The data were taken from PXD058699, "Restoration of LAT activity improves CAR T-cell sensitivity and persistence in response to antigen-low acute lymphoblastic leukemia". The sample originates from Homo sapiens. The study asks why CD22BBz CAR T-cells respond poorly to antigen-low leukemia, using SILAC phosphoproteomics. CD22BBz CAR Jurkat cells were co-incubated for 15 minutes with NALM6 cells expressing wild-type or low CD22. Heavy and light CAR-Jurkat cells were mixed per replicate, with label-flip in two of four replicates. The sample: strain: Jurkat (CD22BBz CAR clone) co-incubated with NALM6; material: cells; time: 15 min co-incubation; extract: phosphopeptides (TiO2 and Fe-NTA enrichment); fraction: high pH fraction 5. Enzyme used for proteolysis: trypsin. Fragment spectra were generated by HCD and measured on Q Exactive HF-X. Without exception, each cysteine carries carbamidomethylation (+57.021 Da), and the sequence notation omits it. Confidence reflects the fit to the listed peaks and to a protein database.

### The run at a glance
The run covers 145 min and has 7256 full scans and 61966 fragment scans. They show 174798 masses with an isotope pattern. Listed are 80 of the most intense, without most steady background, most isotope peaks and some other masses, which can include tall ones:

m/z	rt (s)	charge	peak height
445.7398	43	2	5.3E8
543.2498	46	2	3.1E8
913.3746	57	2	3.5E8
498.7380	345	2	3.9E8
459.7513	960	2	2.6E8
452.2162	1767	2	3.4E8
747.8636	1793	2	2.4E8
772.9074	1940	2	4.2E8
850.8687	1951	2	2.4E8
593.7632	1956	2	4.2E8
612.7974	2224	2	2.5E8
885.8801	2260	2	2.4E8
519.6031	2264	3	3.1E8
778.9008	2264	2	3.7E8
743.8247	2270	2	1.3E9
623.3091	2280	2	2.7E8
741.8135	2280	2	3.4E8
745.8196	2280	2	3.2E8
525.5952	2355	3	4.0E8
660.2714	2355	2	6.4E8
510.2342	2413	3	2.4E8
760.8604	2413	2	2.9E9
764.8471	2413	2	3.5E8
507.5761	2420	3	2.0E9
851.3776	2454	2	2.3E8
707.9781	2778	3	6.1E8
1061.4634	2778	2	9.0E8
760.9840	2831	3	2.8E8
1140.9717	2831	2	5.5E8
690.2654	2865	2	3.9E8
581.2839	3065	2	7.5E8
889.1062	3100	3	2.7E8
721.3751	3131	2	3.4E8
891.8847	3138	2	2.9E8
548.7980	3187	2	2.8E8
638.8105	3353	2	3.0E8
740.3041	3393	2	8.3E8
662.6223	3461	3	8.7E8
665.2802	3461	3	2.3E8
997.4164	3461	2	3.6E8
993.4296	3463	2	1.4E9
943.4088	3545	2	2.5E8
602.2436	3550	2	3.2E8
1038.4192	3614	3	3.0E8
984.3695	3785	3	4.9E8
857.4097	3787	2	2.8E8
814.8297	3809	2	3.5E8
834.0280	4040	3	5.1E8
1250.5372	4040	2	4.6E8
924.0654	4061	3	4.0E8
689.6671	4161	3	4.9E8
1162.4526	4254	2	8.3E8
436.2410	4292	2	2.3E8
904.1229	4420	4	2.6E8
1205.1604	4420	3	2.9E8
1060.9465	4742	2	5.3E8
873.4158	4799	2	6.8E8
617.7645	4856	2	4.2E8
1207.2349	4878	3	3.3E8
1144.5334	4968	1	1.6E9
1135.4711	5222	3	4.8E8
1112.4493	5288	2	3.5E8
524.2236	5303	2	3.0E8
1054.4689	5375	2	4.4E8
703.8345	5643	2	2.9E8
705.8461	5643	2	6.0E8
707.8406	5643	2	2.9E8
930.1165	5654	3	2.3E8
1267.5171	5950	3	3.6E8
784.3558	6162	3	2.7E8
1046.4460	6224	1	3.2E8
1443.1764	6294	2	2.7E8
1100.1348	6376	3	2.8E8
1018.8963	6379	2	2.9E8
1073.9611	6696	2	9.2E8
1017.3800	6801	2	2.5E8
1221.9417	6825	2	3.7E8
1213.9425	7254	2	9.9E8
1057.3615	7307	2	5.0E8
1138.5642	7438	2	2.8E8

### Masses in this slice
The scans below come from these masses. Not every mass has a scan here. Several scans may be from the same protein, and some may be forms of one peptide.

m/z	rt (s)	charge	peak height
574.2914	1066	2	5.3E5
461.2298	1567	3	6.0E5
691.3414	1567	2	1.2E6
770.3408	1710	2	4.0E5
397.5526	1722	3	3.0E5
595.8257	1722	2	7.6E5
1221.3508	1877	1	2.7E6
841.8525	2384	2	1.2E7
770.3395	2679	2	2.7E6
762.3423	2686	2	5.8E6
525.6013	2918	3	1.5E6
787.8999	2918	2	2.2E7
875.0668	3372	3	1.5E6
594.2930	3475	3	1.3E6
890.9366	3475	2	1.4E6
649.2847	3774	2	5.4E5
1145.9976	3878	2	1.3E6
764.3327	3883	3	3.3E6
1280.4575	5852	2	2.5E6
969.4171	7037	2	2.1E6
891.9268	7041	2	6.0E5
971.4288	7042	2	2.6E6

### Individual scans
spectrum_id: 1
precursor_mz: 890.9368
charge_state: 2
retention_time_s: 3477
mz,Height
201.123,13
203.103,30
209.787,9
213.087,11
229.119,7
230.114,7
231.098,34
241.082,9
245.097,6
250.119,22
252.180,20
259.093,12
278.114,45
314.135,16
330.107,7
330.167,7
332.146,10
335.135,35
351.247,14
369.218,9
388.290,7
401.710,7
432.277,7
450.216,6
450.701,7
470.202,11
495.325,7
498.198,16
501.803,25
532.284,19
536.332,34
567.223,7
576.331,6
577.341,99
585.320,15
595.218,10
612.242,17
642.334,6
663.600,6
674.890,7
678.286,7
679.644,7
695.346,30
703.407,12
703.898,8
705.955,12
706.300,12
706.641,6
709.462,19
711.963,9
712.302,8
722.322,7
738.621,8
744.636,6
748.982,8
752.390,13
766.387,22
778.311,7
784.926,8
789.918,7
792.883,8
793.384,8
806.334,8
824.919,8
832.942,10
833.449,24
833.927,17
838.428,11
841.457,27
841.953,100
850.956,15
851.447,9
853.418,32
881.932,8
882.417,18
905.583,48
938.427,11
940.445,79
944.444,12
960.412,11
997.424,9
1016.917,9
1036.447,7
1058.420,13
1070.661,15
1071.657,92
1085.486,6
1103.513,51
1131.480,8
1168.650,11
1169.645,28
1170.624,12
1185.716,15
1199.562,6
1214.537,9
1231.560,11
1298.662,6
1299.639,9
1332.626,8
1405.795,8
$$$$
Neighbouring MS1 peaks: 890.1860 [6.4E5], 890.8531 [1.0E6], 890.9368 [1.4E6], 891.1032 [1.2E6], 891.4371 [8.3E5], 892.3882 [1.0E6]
Peaks accounted for: 841.953 (precursor-H3PO4++), 577.341 (y5), 1071.657 (y10-H3PO4), 905.583 (y8), 278.114 (b2), 335.135 (b3), 536.332 (y10-H3PO4++), 695.346 (b13-H3PO4++), 1169.645 (y10), 250.119 (a2), 709.462 (y6), 882.417 (precursor-NH3++), 612.242 (b5), 498.198 (b4), 585.320 (y10++), 351.247 (y3), 752.390 (y13++), 470.202 (a4), 595.218 (b5-NH3), 881.932 (precursor-H2O++), 784.926 (y14-H3PO4++), 1405.795 (y13-H3PO4), 824.919 (y14-H2O++), 674.890 (y12-H3PO4++), 778.311 (b7-H3PO4)
Suggested sequence: NYGYNPS[+79.9663]PVK[+4.0251]PEGLR[+6.0201], probability 99%
Source protein: Histone-lysine N-methyltransferase SETDB1 (SETDB1, Q15047)

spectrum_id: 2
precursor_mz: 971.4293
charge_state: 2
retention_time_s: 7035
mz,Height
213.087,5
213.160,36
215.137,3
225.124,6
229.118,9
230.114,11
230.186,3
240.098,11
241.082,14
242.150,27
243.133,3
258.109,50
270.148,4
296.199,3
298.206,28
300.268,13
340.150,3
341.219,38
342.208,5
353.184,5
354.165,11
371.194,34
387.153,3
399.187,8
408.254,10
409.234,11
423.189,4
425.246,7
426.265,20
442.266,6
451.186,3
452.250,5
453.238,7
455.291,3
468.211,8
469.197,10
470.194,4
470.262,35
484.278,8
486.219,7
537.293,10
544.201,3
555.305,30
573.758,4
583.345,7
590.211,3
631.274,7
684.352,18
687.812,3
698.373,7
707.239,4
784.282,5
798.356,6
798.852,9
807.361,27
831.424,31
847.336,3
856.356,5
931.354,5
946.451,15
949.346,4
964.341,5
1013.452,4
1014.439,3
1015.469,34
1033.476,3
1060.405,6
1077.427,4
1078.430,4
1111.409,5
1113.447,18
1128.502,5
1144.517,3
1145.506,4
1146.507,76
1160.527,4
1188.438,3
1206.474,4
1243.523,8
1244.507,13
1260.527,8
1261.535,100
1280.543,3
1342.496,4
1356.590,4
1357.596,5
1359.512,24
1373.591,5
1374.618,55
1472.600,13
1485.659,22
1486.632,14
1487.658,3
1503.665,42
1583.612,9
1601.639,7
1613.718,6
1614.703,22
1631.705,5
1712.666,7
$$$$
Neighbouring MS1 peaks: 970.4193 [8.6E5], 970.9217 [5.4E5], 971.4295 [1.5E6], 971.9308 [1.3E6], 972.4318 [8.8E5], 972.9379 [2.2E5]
Peaks accounted for: 1261.535 (y10-H3PO4), 1146.507 (y9-H3PO4), 1374.618 (y11-H3PO4), 258.109 (QE internal), 1503.665 (y12-H3PO4), 341.219 (b3), 213.160 (b2), 470.262 (b4), 1015.469 (y8-H3PO4), 371.194 (LQE internal), 831.424 (y6), 555.305 (y4), 298.206 (y2), 242.150 (LQ internal), 1359.512 (y10), 426.265 (y3), 684.352 (y5), 1113.447 (y8), 946.451 (y7), 1472.600 (y11), 230.114 (QE-CO internal), 240.098 (QE-H2O internal), 408.254 (y3-H2O), 537.293 (y4-H2O), 229.118 (LD internal), 484.278 (LQEL internal), 631.274 (y10-H3PO4++), 486.219 (QELD internal), 698.373 (b6), 1712.666 (y13-NH3), 583.345 (b5), 453.238 (b4-NH3), 1601.639 (y12), 225.124 (EL-H2O internal), 442.266 (a4), 353.184 (LQE-H2O internal), 856.356 (y13-H2O++), 452.250 (b4-H2O), 573.758 (y9-H3PO4++), 1342.496 (y10-NH3), 1160.527 (b10-H3PO4), 243.133 (EL internal), 387.153 (EEQ internal), 687.812 (y11-H3PO4++), 215.137 (EL-CO internal)
Suggested sequence: VLQELDMS[+79.9663]DFEEQFK[+4.0251], probability 99%
Source protein: Formin-like protein 1 (FMNL1, O95466)

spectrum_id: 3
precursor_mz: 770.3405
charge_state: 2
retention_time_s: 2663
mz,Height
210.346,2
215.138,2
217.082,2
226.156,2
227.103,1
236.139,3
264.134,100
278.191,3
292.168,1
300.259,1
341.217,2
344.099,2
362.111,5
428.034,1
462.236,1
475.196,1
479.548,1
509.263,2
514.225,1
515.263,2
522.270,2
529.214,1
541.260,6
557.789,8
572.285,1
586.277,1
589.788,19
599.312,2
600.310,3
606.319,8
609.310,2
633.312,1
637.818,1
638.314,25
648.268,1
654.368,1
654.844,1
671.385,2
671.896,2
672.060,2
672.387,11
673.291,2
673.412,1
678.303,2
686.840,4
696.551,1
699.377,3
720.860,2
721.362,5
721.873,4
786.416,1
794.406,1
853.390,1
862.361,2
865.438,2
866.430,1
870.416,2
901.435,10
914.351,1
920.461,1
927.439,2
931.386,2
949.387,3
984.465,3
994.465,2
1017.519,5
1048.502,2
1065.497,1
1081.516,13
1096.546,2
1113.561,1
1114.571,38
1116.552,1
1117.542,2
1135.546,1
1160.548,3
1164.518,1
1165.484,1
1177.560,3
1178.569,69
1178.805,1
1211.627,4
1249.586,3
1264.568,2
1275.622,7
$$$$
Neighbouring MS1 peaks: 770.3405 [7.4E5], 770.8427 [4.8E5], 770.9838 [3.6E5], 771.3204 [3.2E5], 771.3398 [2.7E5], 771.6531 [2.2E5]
Peaks accounted for: 264.134 (b3-H3PO4), 1178.569 (y12), 1114.571 (y12-CH4SO), 638.314 (y13++), 589.788 (y12++), 1081.516 (y11), 606.319 (y13-CH4SO++), 557.789 (y12-CH4SO++), 1275.622 (y13), 541.260 (y11++), 1017.519 (y11-CH4SO), 362.111 (b3), 1211.627 (y13-CH4SO), 686.840 (y14++), 984.465 (y10), 1160.548 (y12-H2O), 870.416 (y8), 344.099 (b3-H2O), 927.439 (y9), 509.263 (y11-CH4SO++), 522.270 (y5-CH4SO), 515.263 (b6-H3PO4), 654.844 (y14-CH4SO++), 292.168 (PPP internal), 586.277 (y5), 920.461 (y10-CH4SO), 853.390 (y8-NH3), 572.285 (b7-H3PO4)
Suggested sequence: S[+79.9663]PPPPGGGNLGM[+15.9949]NSR[+6.0201], probability 99%
Source protein: Myocyte-specific enhancer factor 2A (MEF2A, Q02078)

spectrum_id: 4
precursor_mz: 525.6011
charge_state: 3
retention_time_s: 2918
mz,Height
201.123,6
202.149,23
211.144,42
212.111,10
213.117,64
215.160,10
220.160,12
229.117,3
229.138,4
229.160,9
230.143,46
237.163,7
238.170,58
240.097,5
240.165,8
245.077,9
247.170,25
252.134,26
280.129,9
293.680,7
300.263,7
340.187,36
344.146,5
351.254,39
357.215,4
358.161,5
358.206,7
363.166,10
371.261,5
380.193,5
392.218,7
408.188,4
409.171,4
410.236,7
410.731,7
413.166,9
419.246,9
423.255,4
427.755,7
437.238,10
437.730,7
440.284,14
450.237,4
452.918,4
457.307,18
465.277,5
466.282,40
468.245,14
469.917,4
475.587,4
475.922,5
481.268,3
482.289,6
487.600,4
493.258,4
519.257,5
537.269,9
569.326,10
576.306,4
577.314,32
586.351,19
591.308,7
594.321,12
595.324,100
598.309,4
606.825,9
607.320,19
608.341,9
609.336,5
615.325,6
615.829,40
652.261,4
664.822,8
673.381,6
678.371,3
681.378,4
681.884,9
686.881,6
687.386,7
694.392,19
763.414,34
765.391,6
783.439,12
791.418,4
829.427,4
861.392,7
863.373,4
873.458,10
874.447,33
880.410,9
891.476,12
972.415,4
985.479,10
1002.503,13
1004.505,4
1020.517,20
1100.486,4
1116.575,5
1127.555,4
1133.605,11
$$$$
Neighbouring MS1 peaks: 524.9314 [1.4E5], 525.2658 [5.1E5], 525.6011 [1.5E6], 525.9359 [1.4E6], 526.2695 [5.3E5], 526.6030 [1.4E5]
Peaks accounted for: 595.324 (y5), 238.170 (y2), 230.143 (b2-NH3), 211.144 (PL internal), 615.829 (y11-H3PO4++), 466.282 (y4), 351.254 (y3), 340.187 (PLE internal), 763.414 (y7-H3PO4), 577.314 (y5-H2O), 247.170 (b2), 1020.517 (y9-H3PO4), 694.392 (y6), 586.351 (b5), 457.307 (b4), 468.245 (PLEQ internal), 440.284 (b4-NH3), 783.439 (b7-H3PO4), 220.160 (y2-H2O), 891.476 (y8-H3PO4), 1133.605 (y10-H3PO4), 569.326 (b5-NH3), 229.160 (b4++), 245.077 (ED internal), 681.884 (y12-H3PO4++), 664.822 (y11++), 392.218 (b7-H3PO4++), 293.680 (b5++), 861.392 (y7), 201.123 (LS internal), 344.146 (VED internal), 358.161 (EDL internal), 1100.486 (y9-H2O), 972.415 (y8-NH3), 229.117 (VE internal)
Suggested sequence: NK[+4.0251]PLEQS[+79.9663]VEDLSK[+4.0251], probability 99%
Source protein: Formin-like protein 1 (FMNL1, O95466)

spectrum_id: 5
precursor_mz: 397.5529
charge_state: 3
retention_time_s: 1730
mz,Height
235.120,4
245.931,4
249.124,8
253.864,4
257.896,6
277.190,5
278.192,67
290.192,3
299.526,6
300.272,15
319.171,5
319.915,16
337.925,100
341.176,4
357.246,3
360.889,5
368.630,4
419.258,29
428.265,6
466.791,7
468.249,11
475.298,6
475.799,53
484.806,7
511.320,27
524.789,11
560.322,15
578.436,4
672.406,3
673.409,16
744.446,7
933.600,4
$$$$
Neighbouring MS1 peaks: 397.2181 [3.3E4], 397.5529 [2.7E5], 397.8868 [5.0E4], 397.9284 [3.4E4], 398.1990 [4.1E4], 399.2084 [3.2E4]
Peaks accounted for: 278.192 (y2), 475.799 (y8-H3PO4++), 419.258 (y7-H3PO4++), 511.320 (y9-H3PO4++), 468.249 (y7++), 524.789 (y8++)
Suggested sequence: AAISQLR[+6.0201]S[+79.9663]PR[+6.0201], probability 85%
Source protein: Serine/threonine-protein kinase OSR1 (OXSR1, O95747)

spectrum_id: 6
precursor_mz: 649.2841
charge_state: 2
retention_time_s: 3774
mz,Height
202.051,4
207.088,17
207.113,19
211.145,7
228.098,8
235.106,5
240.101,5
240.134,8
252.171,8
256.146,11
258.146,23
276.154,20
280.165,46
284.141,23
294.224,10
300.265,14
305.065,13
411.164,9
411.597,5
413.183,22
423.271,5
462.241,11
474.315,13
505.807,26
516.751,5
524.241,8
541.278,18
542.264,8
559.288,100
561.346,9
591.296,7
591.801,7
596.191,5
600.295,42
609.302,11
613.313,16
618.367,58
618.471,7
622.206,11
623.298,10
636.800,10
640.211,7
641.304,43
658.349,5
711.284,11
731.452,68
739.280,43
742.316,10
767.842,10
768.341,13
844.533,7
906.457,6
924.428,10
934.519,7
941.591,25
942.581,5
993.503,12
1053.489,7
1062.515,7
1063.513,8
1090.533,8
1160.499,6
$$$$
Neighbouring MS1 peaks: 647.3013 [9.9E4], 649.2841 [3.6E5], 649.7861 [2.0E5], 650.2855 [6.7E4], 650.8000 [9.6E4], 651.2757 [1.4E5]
Peaks accounted for: 559.288 (y4), 641.304 (b6-H3PO4), 739.280 (b6), 600.295 (precursor-H3PO4++), 284.141 (PW internal), 258.146 (y2-H2O), 413.183 (PWE internal), 276.154 (y2), 541.278 (y4-H2O), 207.088 (b2-H3PO4), 305.065 (b2), 993.503 (y8), 711.284 (a6), 256.146 (PW-CO internal), 462.241 (y3), 622.206 (b5-H2O), 924.428 (b8-H3PO4), 1063.513 (y9-H3PO4 M+1), 542.264 (y4-NH3), 1062.515 (y9-H3PO4), 1053.489 (b9-H3PO4), 640.211 (b5), 1160.499 (y9), 658.349 (y5)
Suggested sequence: HS[+79.9663]STFVPWEK, probability 99%
Source protein: DENN domain-containing protein 1B (DENND1B, Q6P3S1)

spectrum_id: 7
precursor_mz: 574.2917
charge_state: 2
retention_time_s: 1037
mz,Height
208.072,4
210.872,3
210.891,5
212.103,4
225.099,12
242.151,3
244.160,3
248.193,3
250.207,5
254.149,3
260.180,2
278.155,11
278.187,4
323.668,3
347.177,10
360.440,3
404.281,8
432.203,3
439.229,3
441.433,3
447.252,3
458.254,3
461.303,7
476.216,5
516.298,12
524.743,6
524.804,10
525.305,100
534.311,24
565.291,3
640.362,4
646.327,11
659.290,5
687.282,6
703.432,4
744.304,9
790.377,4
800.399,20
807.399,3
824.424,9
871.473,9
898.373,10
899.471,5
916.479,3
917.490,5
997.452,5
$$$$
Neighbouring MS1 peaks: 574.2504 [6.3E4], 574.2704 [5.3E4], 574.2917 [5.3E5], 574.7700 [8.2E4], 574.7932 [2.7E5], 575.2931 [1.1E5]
Peaks accounted for: 525.305 (precursor-H3PO4++), 800.399 (b8-H3PO4), 278.155 (b2), 646.327 (b6-H3PO4), 898.373 (b8), 347.177 (b3-H3PO4), 744.304 (b6), 404.281 (y4), 461.303 (y5), 687.282 (b5), 476.216 (b4-H3PO4), 250.207 (y2), 899.471 (b9-H3PO4), 997.452 (b9), 659.290 (a5), 212.103 (GPG internal), 703.432 (y7), 565.291 (precursor-H2O++), 254.149 (PGV internal), 323.668 (b6-H3PO4++)
Suggested sequence: R[+6.0201]DS[+79.9663]ELGPGVK[+4.0251], probability 99%
Source protein: Formin-like protein 1 (FMNL1, O95466)

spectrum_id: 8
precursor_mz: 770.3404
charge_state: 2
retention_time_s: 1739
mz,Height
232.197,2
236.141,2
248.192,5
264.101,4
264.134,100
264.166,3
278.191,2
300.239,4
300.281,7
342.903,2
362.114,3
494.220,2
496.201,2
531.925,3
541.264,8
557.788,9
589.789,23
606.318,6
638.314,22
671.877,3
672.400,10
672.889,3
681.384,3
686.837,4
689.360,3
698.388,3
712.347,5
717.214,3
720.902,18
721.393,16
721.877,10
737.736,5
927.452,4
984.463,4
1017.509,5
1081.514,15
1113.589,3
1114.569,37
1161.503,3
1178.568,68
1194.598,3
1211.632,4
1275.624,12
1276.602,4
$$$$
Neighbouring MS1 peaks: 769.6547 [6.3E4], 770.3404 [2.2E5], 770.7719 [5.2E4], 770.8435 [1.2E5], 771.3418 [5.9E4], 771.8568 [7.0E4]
Same precursor as scan 3, but 15 min earlier. The peaks in common include that scan's y10, y11, y11++, y12, y12++, y13, y13++ and y14++.
Peaks accounted for: 264.134 (b3-H3PO4), 1178.568 (y12), 1114.569 (y12-CH4SO), 589.789 (y12++), 638.314 (y13++), 1081.514 (y11), 1275.624 (y13), 557.788 (y12-CH4SO++), 541.264 (y11++), 606.318 (y13-CH4SO++), 927.452 (y9), 984.463 (y10), 686.837 (y14++), 362.114 (b3)
Suggested sequence: S[+79.9663]PPPPGGGNLGM[+15.9949]NSR[+6.0201], probability 90%
Source protein: Myocyte-specific enhancer factor 2A (MEF2A, Q02078)

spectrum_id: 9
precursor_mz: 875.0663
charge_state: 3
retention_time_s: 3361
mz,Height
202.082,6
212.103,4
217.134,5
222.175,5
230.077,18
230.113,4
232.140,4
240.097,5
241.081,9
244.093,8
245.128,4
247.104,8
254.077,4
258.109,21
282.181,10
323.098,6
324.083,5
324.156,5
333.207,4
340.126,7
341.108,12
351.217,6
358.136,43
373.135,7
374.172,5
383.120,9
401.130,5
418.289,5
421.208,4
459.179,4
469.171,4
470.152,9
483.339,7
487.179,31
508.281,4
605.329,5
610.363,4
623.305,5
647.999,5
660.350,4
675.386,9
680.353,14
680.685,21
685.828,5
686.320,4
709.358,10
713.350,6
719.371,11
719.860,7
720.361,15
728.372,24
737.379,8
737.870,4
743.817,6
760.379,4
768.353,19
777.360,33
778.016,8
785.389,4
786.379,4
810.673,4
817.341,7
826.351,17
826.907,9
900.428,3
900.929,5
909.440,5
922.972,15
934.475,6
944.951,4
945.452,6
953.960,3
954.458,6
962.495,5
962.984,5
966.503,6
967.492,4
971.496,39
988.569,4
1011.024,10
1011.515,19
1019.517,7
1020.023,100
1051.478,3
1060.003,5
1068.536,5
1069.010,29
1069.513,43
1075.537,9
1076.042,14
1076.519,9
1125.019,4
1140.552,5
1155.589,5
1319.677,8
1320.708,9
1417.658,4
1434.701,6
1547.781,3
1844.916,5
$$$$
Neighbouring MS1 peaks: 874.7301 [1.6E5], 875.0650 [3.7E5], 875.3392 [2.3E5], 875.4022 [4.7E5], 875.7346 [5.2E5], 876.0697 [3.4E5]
Peaks accounted for: 1020.023 (y18-H3PO4++), 1069.513 (y18++ M+1), 358.136 (b3), 971.496 (y17-H3PO4++), 487.179 (b4), 1069.010 (y18++), 230.077 (b2), 922.972 (y16-H3PO4++), 341.108 (b3-NH3), 470.152 (b4-NH3), 1319.677 (y11-H3PO4), 373.135 (DQE internal), 483.339 (y4), 340.126 (b3-H2O), 1434.701 (y12-H3PO4), 202.082 (a2), 351.217 (y3), 222.175 (y2), 623.305 (PPEALD internal), 324.156 (EPP internal), 1844.916 (y16-H3PO4), 1060.003 (y18-H2O++), 605.329 (PPPEAL internal), 988.569 (y8), 469.171 (b4-H2O), 1125.019 (y19-NH3++), 333.207 (y3-H2O), 1417.658 (y11), 421.208 (EPPP internal), 660.350 (y11-H3PO4++)
Suggested sequence: NDQEPPPEALDFS[+79.9663]DDEK[+4.0251]EK[+4.0251]EAK[+4.0251], probability 99%
Source protein: H/ACA ribonucleoprotein complex non-core subunit NAF1 (NAF1, Q96HR8)

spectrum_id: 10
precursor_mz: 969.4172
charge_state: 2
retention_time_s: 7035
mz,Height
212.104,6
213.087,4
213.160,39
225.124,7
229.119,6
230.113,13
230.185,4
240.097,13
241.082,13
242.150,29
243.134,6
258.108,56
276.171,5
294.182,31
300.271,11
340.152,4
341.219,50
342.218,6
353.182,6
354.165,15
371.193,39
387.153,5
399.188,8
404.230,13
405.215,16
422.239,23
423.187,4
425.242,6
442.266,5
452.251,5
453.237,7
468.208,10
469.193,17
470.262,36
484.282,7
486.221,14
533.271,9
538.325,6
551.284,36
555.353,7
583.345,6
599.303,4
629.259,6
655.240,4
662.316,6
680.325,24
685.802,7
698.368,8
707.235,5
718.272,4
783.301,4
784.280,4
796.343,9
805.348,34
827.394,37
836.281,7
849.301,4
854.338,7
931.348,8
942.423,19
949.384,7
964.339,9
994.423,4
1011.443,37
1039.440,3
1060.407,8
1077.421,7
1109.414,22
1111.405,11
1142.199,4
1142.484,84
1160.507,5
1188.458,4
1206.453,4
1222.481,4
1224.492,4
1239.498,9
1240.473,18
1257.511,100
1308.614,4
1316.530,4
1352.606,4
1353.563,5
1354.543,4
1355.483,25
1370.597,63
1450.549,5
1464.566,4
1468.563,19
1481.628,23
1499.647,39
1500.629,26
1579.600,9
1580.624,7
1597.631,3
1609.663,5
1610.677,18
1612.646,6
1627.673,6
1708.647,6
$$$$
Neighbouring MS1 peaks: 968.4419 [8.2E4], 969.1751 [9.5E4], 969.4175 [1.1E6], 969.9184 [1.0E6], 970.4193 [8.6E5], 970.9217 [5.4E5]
Compared with scan 2, the neutral mass is about 4.02 Da lighter. Shared peaks include scan 2's b2, b3, b4, b5 and b6. Moved by the same mass: scan 2's y2 to 294.182, y3 to 422.239, y4 to 551.284, y5 to 680.325, y6 to 827.394.
Peaks accounted for: 1257.511 (y10-H3PO4), 1142.484 (y9-H3PO4), 1370.597 (y11-H3PO4), 258.108 (QE internal), 341.219 (b3), 1499.647 (y12-H3PO4), 371.193 (LQE internal), 213.160 (b2), 1011.443 (y8-H3PO4), 827.394 (y6), 470.262 (b4), 551.284 (y4), 294.182 (y2), 242.150 (LQ internal), 1355.483 (y10), 680.325 (y5), 422.239 (y3), 1109.414 (y8), 942.423 (y7), 1468.563 (y11), 1240.473 (y9), 405.215 (y3-NH3), 486.221 (QELD internal), 230.113 (QE-CO internal), 240.097 (QE-H2O internal), 404.230 (y3-H2O), 533.271 (y4-H2O), 1579.600 (y12-H2O), 698.368 (b6), 453.237 (b4-NH3), 555.353 (a5), 685.802 (y11-H3PO4++), 854.338 (y13-H2O++), 225.124 (EL-H2O internal), 662.316 (y5-H2O), 353.182 (LQE-H2O internal), 1708.647 (y13-NH3), 629.259 (y10-H3PO4++), 583.345 (b5), 229.119 (LD internal), 243.134 (EL internal), 1450.549 (y11-H2O), 442.266 (a4), 452.251 (b4-H2O), 276.171 (y2-H2O), 387.153 (EEQ internal)
Suggested sequence: VLQELDMS[+79.9663]DFEEQFK, probability 99%
Source protein: Formin-like protein 1 (FMNL1, O95466)

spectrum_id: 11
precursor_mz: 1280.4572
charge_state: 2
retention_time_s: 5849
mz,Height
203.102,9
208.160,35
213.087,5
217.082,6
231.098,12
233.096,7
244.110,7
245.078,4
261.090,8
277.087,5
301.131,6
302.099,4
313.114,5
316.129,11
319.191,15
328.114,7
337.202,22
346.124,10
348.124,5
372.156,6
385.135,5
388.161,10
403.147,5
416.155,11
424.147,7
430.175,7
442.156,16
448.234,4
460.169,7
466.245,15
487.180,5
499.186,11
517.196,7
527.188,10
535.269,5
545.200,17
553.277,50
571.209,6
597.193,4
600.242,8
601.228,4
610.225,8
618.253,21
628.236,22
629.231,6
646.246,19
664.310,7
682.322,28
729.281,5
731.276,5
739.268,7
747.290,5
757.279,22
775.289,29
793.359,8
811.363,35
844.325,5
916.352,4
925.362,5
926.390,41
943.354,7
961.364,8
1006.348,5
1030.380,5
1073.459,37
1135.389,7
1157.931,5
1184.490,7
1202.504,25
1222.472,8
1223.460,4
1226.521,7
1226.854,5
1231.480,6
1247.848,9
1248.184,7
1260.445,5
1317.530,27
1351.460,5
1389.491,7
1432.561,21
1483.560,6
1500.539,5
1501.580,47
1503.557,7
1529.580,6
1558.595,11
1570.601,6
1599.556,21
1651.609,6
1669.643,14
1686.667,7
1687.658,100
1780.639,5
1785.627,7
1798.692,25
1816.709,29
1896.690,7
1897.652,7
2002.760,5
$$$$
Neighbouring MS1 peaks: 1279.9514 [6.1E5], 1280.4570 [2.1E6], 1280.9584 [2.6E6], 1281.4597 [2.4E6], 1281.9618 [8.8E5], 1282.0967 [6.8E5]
Peaks accounted for: 1687.658 (y14-H3PO4), 553.277 (y5), 1501.580 (y13-H3PO4), 926.390 (y8), 1073.459 (y9), 208.160 (y2), 811.363 (y7), 775.289 (b7), 1816.709 (y15-H3PO4), 682.322 (y6), 1317.530 (y11), 1202.504 (y10), 628.236 (b6-H2O), 757.279 (b7-H2O), 337.202 (y3), 1432.561 (y12), 618.253 (a6), 1599.556 (y13), 646.246 (b6), 442.156 (b5-H2O), 466.245 (y4), 319.191 (y3-H2O), 231.098 (b2), 316.129 (WE internal), 416.155 (DGGW internal), 346.124 (b3), 203.102 (a2), 961.364 (b8), 793.359 (y7-H2O), 460.169 (b5), 1184.490 (y10-H2O), 943.354 (b8-H2O), 664.310 (y6-H2O), 1389.491 (b12-H3PO4), 430.175 (GGWE internal), 1897.652 (y15-NH3), 328.114 (b3-H2O), 244.110 (GW internal), 1785.627 (y14), 301.131 (GGW internal), 217.082 (ES internal), 1231.480 (precursor-H3PO4++), 747.290 (a7), 1780.639 (b15-H3PO4), 535.269 (y5-H2O), 844.325 (y14-H3PO4++), 213.087 (b2-H2O), 385.135 (b4-H2O), 1260.445 (b11-H3PO4), 403.147 (b4), 302.099 (EDG internal), 245.078 (ED internal), 448.234 (y4-H2O)
Suggested sequence: TEDGGWEWS[+79.9663]DDEFDEESEEGK[+4.0251], probability 99%
Source protein: Serine/threonine-protein kinase OSR1 (OXSR1, O95747)

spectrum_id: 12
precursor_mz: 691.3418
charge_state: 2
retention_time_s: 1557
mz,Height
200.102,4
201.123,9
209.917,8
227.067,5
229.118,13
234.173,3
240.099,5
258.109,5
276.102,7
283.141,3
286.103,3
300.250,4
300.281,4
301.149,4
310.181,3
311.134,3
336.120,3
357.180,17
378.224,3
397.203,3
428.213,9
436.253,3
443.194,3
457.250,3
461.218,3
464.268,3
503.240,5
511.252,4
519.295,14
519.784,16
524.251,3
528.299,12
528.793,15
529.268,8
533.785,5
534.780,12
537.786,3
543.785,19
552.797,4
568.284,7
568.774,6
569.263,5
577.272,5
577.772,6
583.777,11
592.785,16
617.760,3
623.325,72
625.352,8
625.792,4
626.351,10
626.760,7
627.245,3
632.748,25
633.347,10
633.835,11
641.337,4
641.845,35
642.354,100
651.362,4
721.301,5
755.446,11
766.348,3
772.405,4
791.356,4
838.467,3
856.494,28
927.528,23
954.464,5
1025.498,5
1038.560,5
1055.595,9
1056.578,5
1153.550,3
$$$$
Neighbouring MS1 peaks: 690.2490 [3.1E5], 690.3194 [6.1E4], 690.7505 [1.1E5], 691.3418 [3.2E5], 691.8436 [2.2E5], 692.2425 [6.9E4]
Peaks accounted for: 642.354 (precursor-H3PO4++), 623.325 (y5-H3PO4), 856.494 (y7-H3PO4), 927.528 (y8-H3PO4), 357.180 (b3), 229.118 (b2), 528.299 (y9-H3PO4++), 755.446 (y6-H3PO4), 201.123 (a2), 428.213 (b4), 1055.595 (y9-H3PO4), 529.268 (b5), 568.284 (y9-H2O++), 568.774 (y9-NH3++), 954.464 (y7), 1025.498 (y8), 721.301 (y5), 258.109 (EQ internal), 240.099 (EQ-H2O internal), 200.102 (QA internal), 511.252 (b5-H2O), 301.149 (QAT internal), 378.224 (y6-H3PO4++), 1153.550 (y9), 457.250 (y3), 283.141 (QAT-H2O internal), 464.268 (y8-H3PO4++), 234.173 (TK[+4.0251] internal), 310.181 (y2)
Suggested sequence: VEQATK[+4.0251]PS[+79.9663]FER[+6.0201], probability 99%
Source protein: RNA binding motif protein, X-linked-like-1 (RBMXL1, Q96E39)

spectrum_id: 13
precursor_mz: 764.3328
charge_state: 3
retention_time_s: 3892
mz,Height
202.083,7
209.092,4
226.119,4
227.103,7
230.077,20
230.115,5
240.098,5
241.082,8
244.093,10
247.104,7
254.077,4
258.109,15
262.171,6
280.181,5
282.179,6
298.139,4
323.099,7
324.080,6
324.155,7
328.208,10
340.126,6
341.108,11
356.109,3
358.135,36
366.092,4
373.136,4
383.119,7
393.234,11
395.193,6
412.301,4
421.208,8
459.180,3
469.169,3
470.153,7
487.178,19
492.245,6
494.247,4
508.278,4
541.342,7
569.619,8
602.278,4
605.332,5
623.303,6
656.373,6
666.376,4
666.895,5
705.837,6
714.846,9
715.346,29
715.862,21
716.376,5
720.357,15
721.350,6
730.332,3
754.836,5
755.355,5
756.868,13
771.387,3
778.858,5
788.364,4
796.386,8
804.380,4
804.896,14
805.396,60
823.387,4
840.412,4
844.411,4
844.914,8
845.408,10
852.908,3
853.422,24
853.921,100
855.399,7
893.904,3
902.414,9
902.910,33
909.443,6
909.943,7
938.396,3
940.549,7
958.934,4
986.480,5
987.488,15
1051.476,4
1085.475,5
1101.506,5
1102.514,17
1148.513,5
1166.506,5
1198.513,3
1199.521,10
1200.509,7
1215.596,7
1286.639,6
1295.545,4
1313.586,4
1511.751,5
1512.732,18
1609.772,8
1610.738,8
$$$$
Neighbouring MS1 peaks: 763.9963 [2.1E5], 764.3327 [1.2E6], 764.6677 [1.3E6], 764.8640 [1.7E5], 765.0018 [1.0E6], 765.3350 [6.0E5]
Against scan 9, this peptide measures about 332.20 Da lighter. Recurring here: scan 9's b2, b3 and b4. Shifted by that mass, divided by the ion's charge: that scan's y8 to 656.373 (y5 here), y11 to 1085.475 (y8 here), y18++ to 902.910 (y15++ here).
Peaks accounted for: 853.921 (y15-H3PO4++), 805.396 (y14-H3PO4++), 358.135 (b3), 902.910 (y15++), 230.077 (b2), 487.178 (b4), 1512.732 (y13-H3PO4), 1102.514 (y9-H3PO4), 258.109 (QE internal), 987.488 (y8-H3PO4), 756.868 (y13-H3PO4++), 341.108 (b3-NH3), 244.093 (DQ internal), 1609.772 (y14-H3PO4), 421.208 (EPPP internal), 470.153 (b4-NH3), 202.083 (a2), 227.103 (EP internal), 541.342 (y4), 1215.596 (y10-H3PO4), 324.155 (EPP internal), 623.303 (PPEALD internal), 395.193 (PPEA internal), 492.245 (PPPEA internal), 1286.639 (y11-H3PO4), 262.171 (y2-H2O), 656.373 (y5), 340.126 (b3-H2O), 605.332 (PPPEAL internal), 230.115 (QE-CO internal), 1085.475 (y8), 280.181 (y2), 240.098 (QE-H2O internal), 840.412 (y7-H3PO4), 412.301 (y3), 373.136 (DQE internal), 508.278 (PPEAL internal), 209.092 (EP-H2O internal), 1313.586 (y10), 298.139 (PEA internal), 494.247 (y8-H3PO4++), 459.180 (a4), 893.904 (y15-H2O++), 469.169 (b4-H2O), 938.396 (y7), 771.387 (y6)
Suggested sequence: NDQEPPPEALDFS[+79.9663]DDEK[+4.0251]EK[+4.0251], probability 99%
Source protein: H/ACA ribonucleoprotein complex non-core subunit NAF1 (NAF1, Q96HR8)

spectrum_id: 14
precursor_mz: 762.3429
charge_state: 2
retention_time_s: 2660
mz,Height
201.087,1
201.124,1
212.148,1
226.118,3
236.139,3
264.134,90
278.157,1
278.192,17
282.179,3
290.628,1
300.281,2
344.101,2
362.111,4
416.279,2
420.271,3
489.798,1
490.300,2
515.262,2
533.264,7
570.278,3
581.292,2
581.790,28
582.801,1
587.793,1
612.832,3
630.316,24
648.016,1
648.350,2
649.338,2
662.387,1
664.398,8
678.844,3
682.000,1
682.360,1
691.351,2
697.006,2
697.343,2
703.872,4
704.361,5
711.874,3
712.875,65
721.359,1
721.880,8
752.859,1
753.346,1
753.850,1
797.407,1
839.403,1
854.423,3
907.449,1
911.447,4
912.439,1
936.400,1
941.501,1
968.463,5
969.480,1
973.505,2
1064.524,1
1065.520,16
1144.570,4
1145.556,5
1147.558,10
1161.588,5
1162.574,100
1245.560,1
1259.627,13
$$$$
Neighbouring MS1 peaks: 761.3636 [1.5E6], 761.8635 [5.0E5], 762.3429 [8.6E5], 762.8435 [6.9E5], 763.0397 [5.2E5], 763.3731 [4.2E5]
Against scan 8, this peptide measures about 16.00 Da lighter. The peaks in common include scan 8's b3. Moved by the same mass, divided by the ion's charge: scan 8's y9 to 911.447, y10 to 968.463, y11 to 1065.520, y11++ to 533.264, y12 to 1162.574.
Peaks accounted for: 1162.574 (y12), 264.134 (b3-H3PO4), 581.790 (y12++), 630.316 (y13++), 1065.520 (y11), 1259.627 (y13), 533.264 (y11++), 1145.556 (y12-NH3), 968.463 (y10), 1144.570 (y12-H2O), 362.111 (b3), 911.447 (y9), 678.844 (y14++), 570.278 (y5), 854.423 (y8), 515.262 (b6-H3PO4), 344.101 (b3-H2O), 1245.560 (b14-H3PO4), 797.407 (y7), 936.400 (b10-H2O)
Suggested sequence: S[+79.9663]PPPPGGGNLGMNSR[+6.0201], probability 99%
Source protein: Myocyte-specific enhancer factor 2A (MEF2A, Q02078)

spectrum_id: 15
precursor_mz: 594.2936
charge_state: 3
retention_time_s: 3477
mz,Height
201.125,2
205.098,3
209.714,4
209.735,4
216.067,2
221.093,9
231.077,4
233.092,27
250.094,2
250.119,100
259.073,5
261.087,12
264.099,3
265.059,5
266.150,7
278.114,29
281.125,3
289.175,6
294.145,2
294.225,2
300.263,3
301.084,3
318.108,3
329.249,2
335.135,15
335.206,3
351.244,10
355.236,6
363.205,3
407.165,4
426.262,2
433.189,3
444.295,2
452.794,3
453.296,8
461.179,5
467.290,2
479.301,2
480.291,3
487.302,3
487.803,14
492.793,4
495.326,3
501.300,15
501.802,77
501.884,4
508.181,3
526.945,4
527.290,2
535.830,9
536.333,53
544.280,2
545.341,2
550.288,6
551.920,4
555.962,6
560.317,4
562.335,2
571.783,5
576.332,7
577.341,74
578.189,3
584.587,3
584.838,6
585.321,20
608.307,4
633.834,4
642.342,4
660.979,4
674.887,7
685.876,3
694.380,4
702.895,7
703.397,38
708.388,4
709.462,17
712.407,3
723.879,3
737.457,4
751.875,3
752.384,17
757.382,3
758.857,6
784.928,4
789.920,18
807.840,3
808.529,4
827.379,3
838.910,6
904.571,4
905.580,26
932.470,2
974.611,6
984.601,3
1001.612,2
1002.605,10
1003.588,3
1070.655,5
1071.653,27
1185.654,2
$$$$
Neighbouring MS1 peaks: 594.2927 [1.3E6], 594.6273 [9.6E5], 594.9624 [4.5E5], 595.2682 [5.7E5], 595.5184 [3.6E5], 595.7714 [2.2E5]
Same neutral mass as scan 1, at another charge and at about the same time. The peaks in common include scan 1's b2, b3, y3, y5, y6, y8, y10++ and y13++.
Peaks accounted for: 250.119 (a2), 577.341 (y5), 536.333 (y10-H3PO4++), 703.397 (y13-H3PO4++), 278.114 (b2), 1071.653 (y10-H3PO4), 905.580 (y8), 585.321 (y10++), 709.462 (y6), 752.384 (y13++), 335.135 (b3), 487.803 (y9-H3PO4++), 261.087 (b2-NH3), 351.244 (y3), 221.093 (YG internal), 453.296 (y8++), 674.887 (y12-H3PO4++), 355.236 (y6++), 974.611 (y9-H3PO4), 289.175 (y5++), 461.179 (PS[+79.9663]PV internal), 265.059 (PS[+79.9663] internal), 808.529 (y7), 642.342 (y11++), 784.928 (y14-H3PO4++), 560.317 (y5-NH3), 633.834 (y11-NH3++), 318.108 (b3-NH3), 751.875 (b14-H3PO4++), 480.291 (y4), 723.879 (y12++), 444.295 (y8-H2O++), 329.249 (PVK[+4.0251] internal), 294.225 (y2)
Suggested sequence: NYGYNPS[+79.9663]PVK[+4.0251]PEGLR[+6.0201], probability 99%
Source protein: Histone-lysine N-methyltransferase SETDB1 (SETDB1, Q15047)

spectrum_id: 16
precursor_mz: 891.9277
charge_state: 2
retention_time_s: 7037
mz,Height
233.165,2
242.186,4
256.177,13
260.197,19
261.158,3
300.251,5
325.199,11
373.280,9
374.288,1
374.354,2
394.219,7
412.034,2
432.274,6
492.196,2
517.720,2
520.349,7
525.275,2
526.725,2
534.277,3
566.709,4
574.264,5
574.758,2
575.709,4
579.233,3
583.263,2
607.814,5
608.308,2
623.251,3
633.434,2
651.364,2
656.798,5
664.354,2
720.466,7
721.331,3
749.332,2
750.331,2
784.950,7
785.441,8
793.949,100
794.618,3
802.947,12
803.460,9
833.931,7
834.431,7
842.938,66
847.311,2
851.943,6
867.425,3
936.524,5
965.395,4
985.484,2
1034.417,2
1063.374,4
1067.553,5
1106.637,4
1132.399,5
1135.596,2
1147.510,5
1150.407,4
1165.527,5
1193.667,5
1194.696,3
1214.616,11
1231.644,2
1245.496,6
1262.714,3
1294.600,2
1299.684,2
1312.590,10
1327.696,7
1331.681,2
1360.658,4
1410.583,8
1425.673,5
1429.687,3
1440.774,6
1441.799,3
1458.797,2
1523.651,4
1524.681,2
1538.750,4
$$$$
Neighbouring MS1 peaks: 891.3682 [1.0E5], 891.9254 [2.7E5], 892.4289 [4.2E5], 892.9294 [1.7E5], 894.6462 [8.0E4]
Peaks accounted for: 842.938 (precursor-H3PO4++), 260.197 (y2), 256.177 (b2), 325.199 (b3-H3PO4), 1312.590 (b12-H3PO4), 373.280 (y3), 1410.583 (b12), 520.349 (y4), 720.466 (y6), 1245.496 (b11-H2O), 1193.667 (y11), 1425.673 (b13-H3PO4), 656.798 (b12-H3PO4++), 1132.399 (b10-H2O), 1165.527 (b11-H3PO4), 936.524 (y8), 242.186 (y2-H2O), 1106.637 (y10), 1523.651 (b13), 1063.374 (b9), 965.395 (b9-H3PO4), 566.709 (b10-H2O++), 1538.750 (b14-H3PO4), 1360.658 (y12), 1150.407 (b10), 575.709 (b10++), 1262.714 (y12-H3PO4), 1429.687 (y13-H3PO4), 579.233 (b5-H3PO4), 261.158 (LF internal), 623.251 (b11-H2O++), 233.165 (LF-CO internal), 847.311 (b7), 583.263 (b11-H3PO4++), 526.725 (b10-H3PO4++), 492.196 (b4-H3PO4), 749.332 (b7-H3PO4), 633.434 (y5)
Suggested sequence: RVS[+79.9663]S[+79.9663]SGLTDSLFILK, probability 90%; alternatively RVS[+79.9663]SS[+79.9663]GLTDSLFILK, probability 10%
Source protein: DENN domain-containing protein 1B (DENND1B, Q6P3S1)

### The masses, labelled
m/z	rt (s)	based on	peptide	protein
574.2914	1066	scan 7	R[+6.0201]DS[+79.9663]ELGPGVK[+4.0251]	FMNL1
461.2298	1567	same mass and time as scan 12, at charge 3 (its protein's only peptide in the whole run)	VEQATK[+4.0251]PS[+79.9663]FER[+6.0201]	RBMXL1 (rests on one peptide)
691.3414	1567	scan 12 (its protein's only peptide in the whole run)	VEQATK[+4.0251]PS[+79.9663]FER[+6.0201]	RBMXL1 (rests on one peptide)
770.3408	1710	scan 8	S[+79.9663]PPPPGGGNLGM[+15.9949]NSR[+6.0201]	MEF2A
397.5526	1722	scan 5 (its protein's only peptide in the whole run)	AAISQLR[+6.0201]S[+79.9663]PR[+6.0201]	OXSR1 (rests on one peptide)
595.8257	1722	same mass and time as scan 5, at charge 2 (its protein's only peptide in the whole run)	AAISQLR[+6.0201]S[+79.9663]PR[+6.0201]	OXSR1 (rests on one peptide)
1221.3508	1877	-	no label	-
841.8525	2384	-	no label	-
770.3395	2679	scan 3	S[+79.9663]PPPPGGGNLGM[+15.9949]NSR[+6.0201]	MEF2A
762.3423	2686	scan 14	S[+79.9663]PPPPGGGNLGMNSR[+6.0201]	MEF2A
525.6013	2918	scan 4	NK[+4.0251]PLEQS[+79.9663]VEDLSK[+4.0251]	FMNL1
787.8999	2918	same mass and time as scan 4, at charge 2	NK[+4.0251]PLEQS[+79.9663]VEDLSK[+4.0251]	FMNL1
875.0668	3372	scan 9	NDQEPPPEALDFS[+79.9663]DDEK[+4.0251]EK[+4.0251]EAK[+4.0251]	NAF1
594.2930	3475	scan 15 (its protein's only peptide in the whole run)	NYGYNPS[+79.9663]PVK[+4.0251]PEGLR[+6.0201]	SETDB1 (rests on one peptide)
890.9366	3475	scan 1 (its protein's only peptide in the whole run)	NYGYNPS[+79.9663]PVK[+4.0251]PEGLR[+6.0201]	SETDB1 (rests on one peptide)
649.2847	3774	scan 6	HS[+79.9663]STFVPWEK	DENND1B
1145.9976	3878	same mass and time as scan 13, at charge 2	NDQEPPPEALDFS[+79.9663]DDEK[+4.0251]EK[+4.0251]	NAF1
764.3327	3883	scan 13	NDQEPPPEALDFS[+79.9663]DDEK[+4.0251]EK[+4.0251]	NAF1
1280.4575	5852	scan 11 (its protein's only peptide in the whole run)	TEDGGWEWS[+79.9663]DDEFDEESEEGK[+4.0251]	OXSR1 (rests on one peptide)
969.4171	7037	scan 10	VLQELDMS[+79.9663]DFEEQFK	FMNL1
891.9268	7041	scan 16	RVS[+79.9663]S[+79.9663]SGLTDSLFILK (site uncertain)	DENND1B
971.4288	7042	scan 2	VLQELDMS[+79.9663]DFEEQFK[+4.0251]	FMNL1

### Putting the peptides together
- Scans 2, 4, 7 and 10: 3 peptides of Formin-like protein 1 (FMNL1, O95466). These scans cover residues 178-190, 622-631 and 668-682 of its 1100 residues.
- Scans 5 and 11: 2 peptides of Serine/threonine-protein kinase OSR1 (OXSR1, O95747). These scans cover residues 331-361 of its 527 residues.
- Scans 6 and 16: 2 peptides of DENN domain-containing protein 1B (DENND1B, Q6P3S1). These scans cover residues 650-664 and 722-731 of its 775 residues.
- Scans 9 and 13: 2 peptides of H/ACA ribonucleoprotein complex non-core subunit NAF1 (NAF1, Q96HR8). These scans cover residues 303-324 of its 494 residues.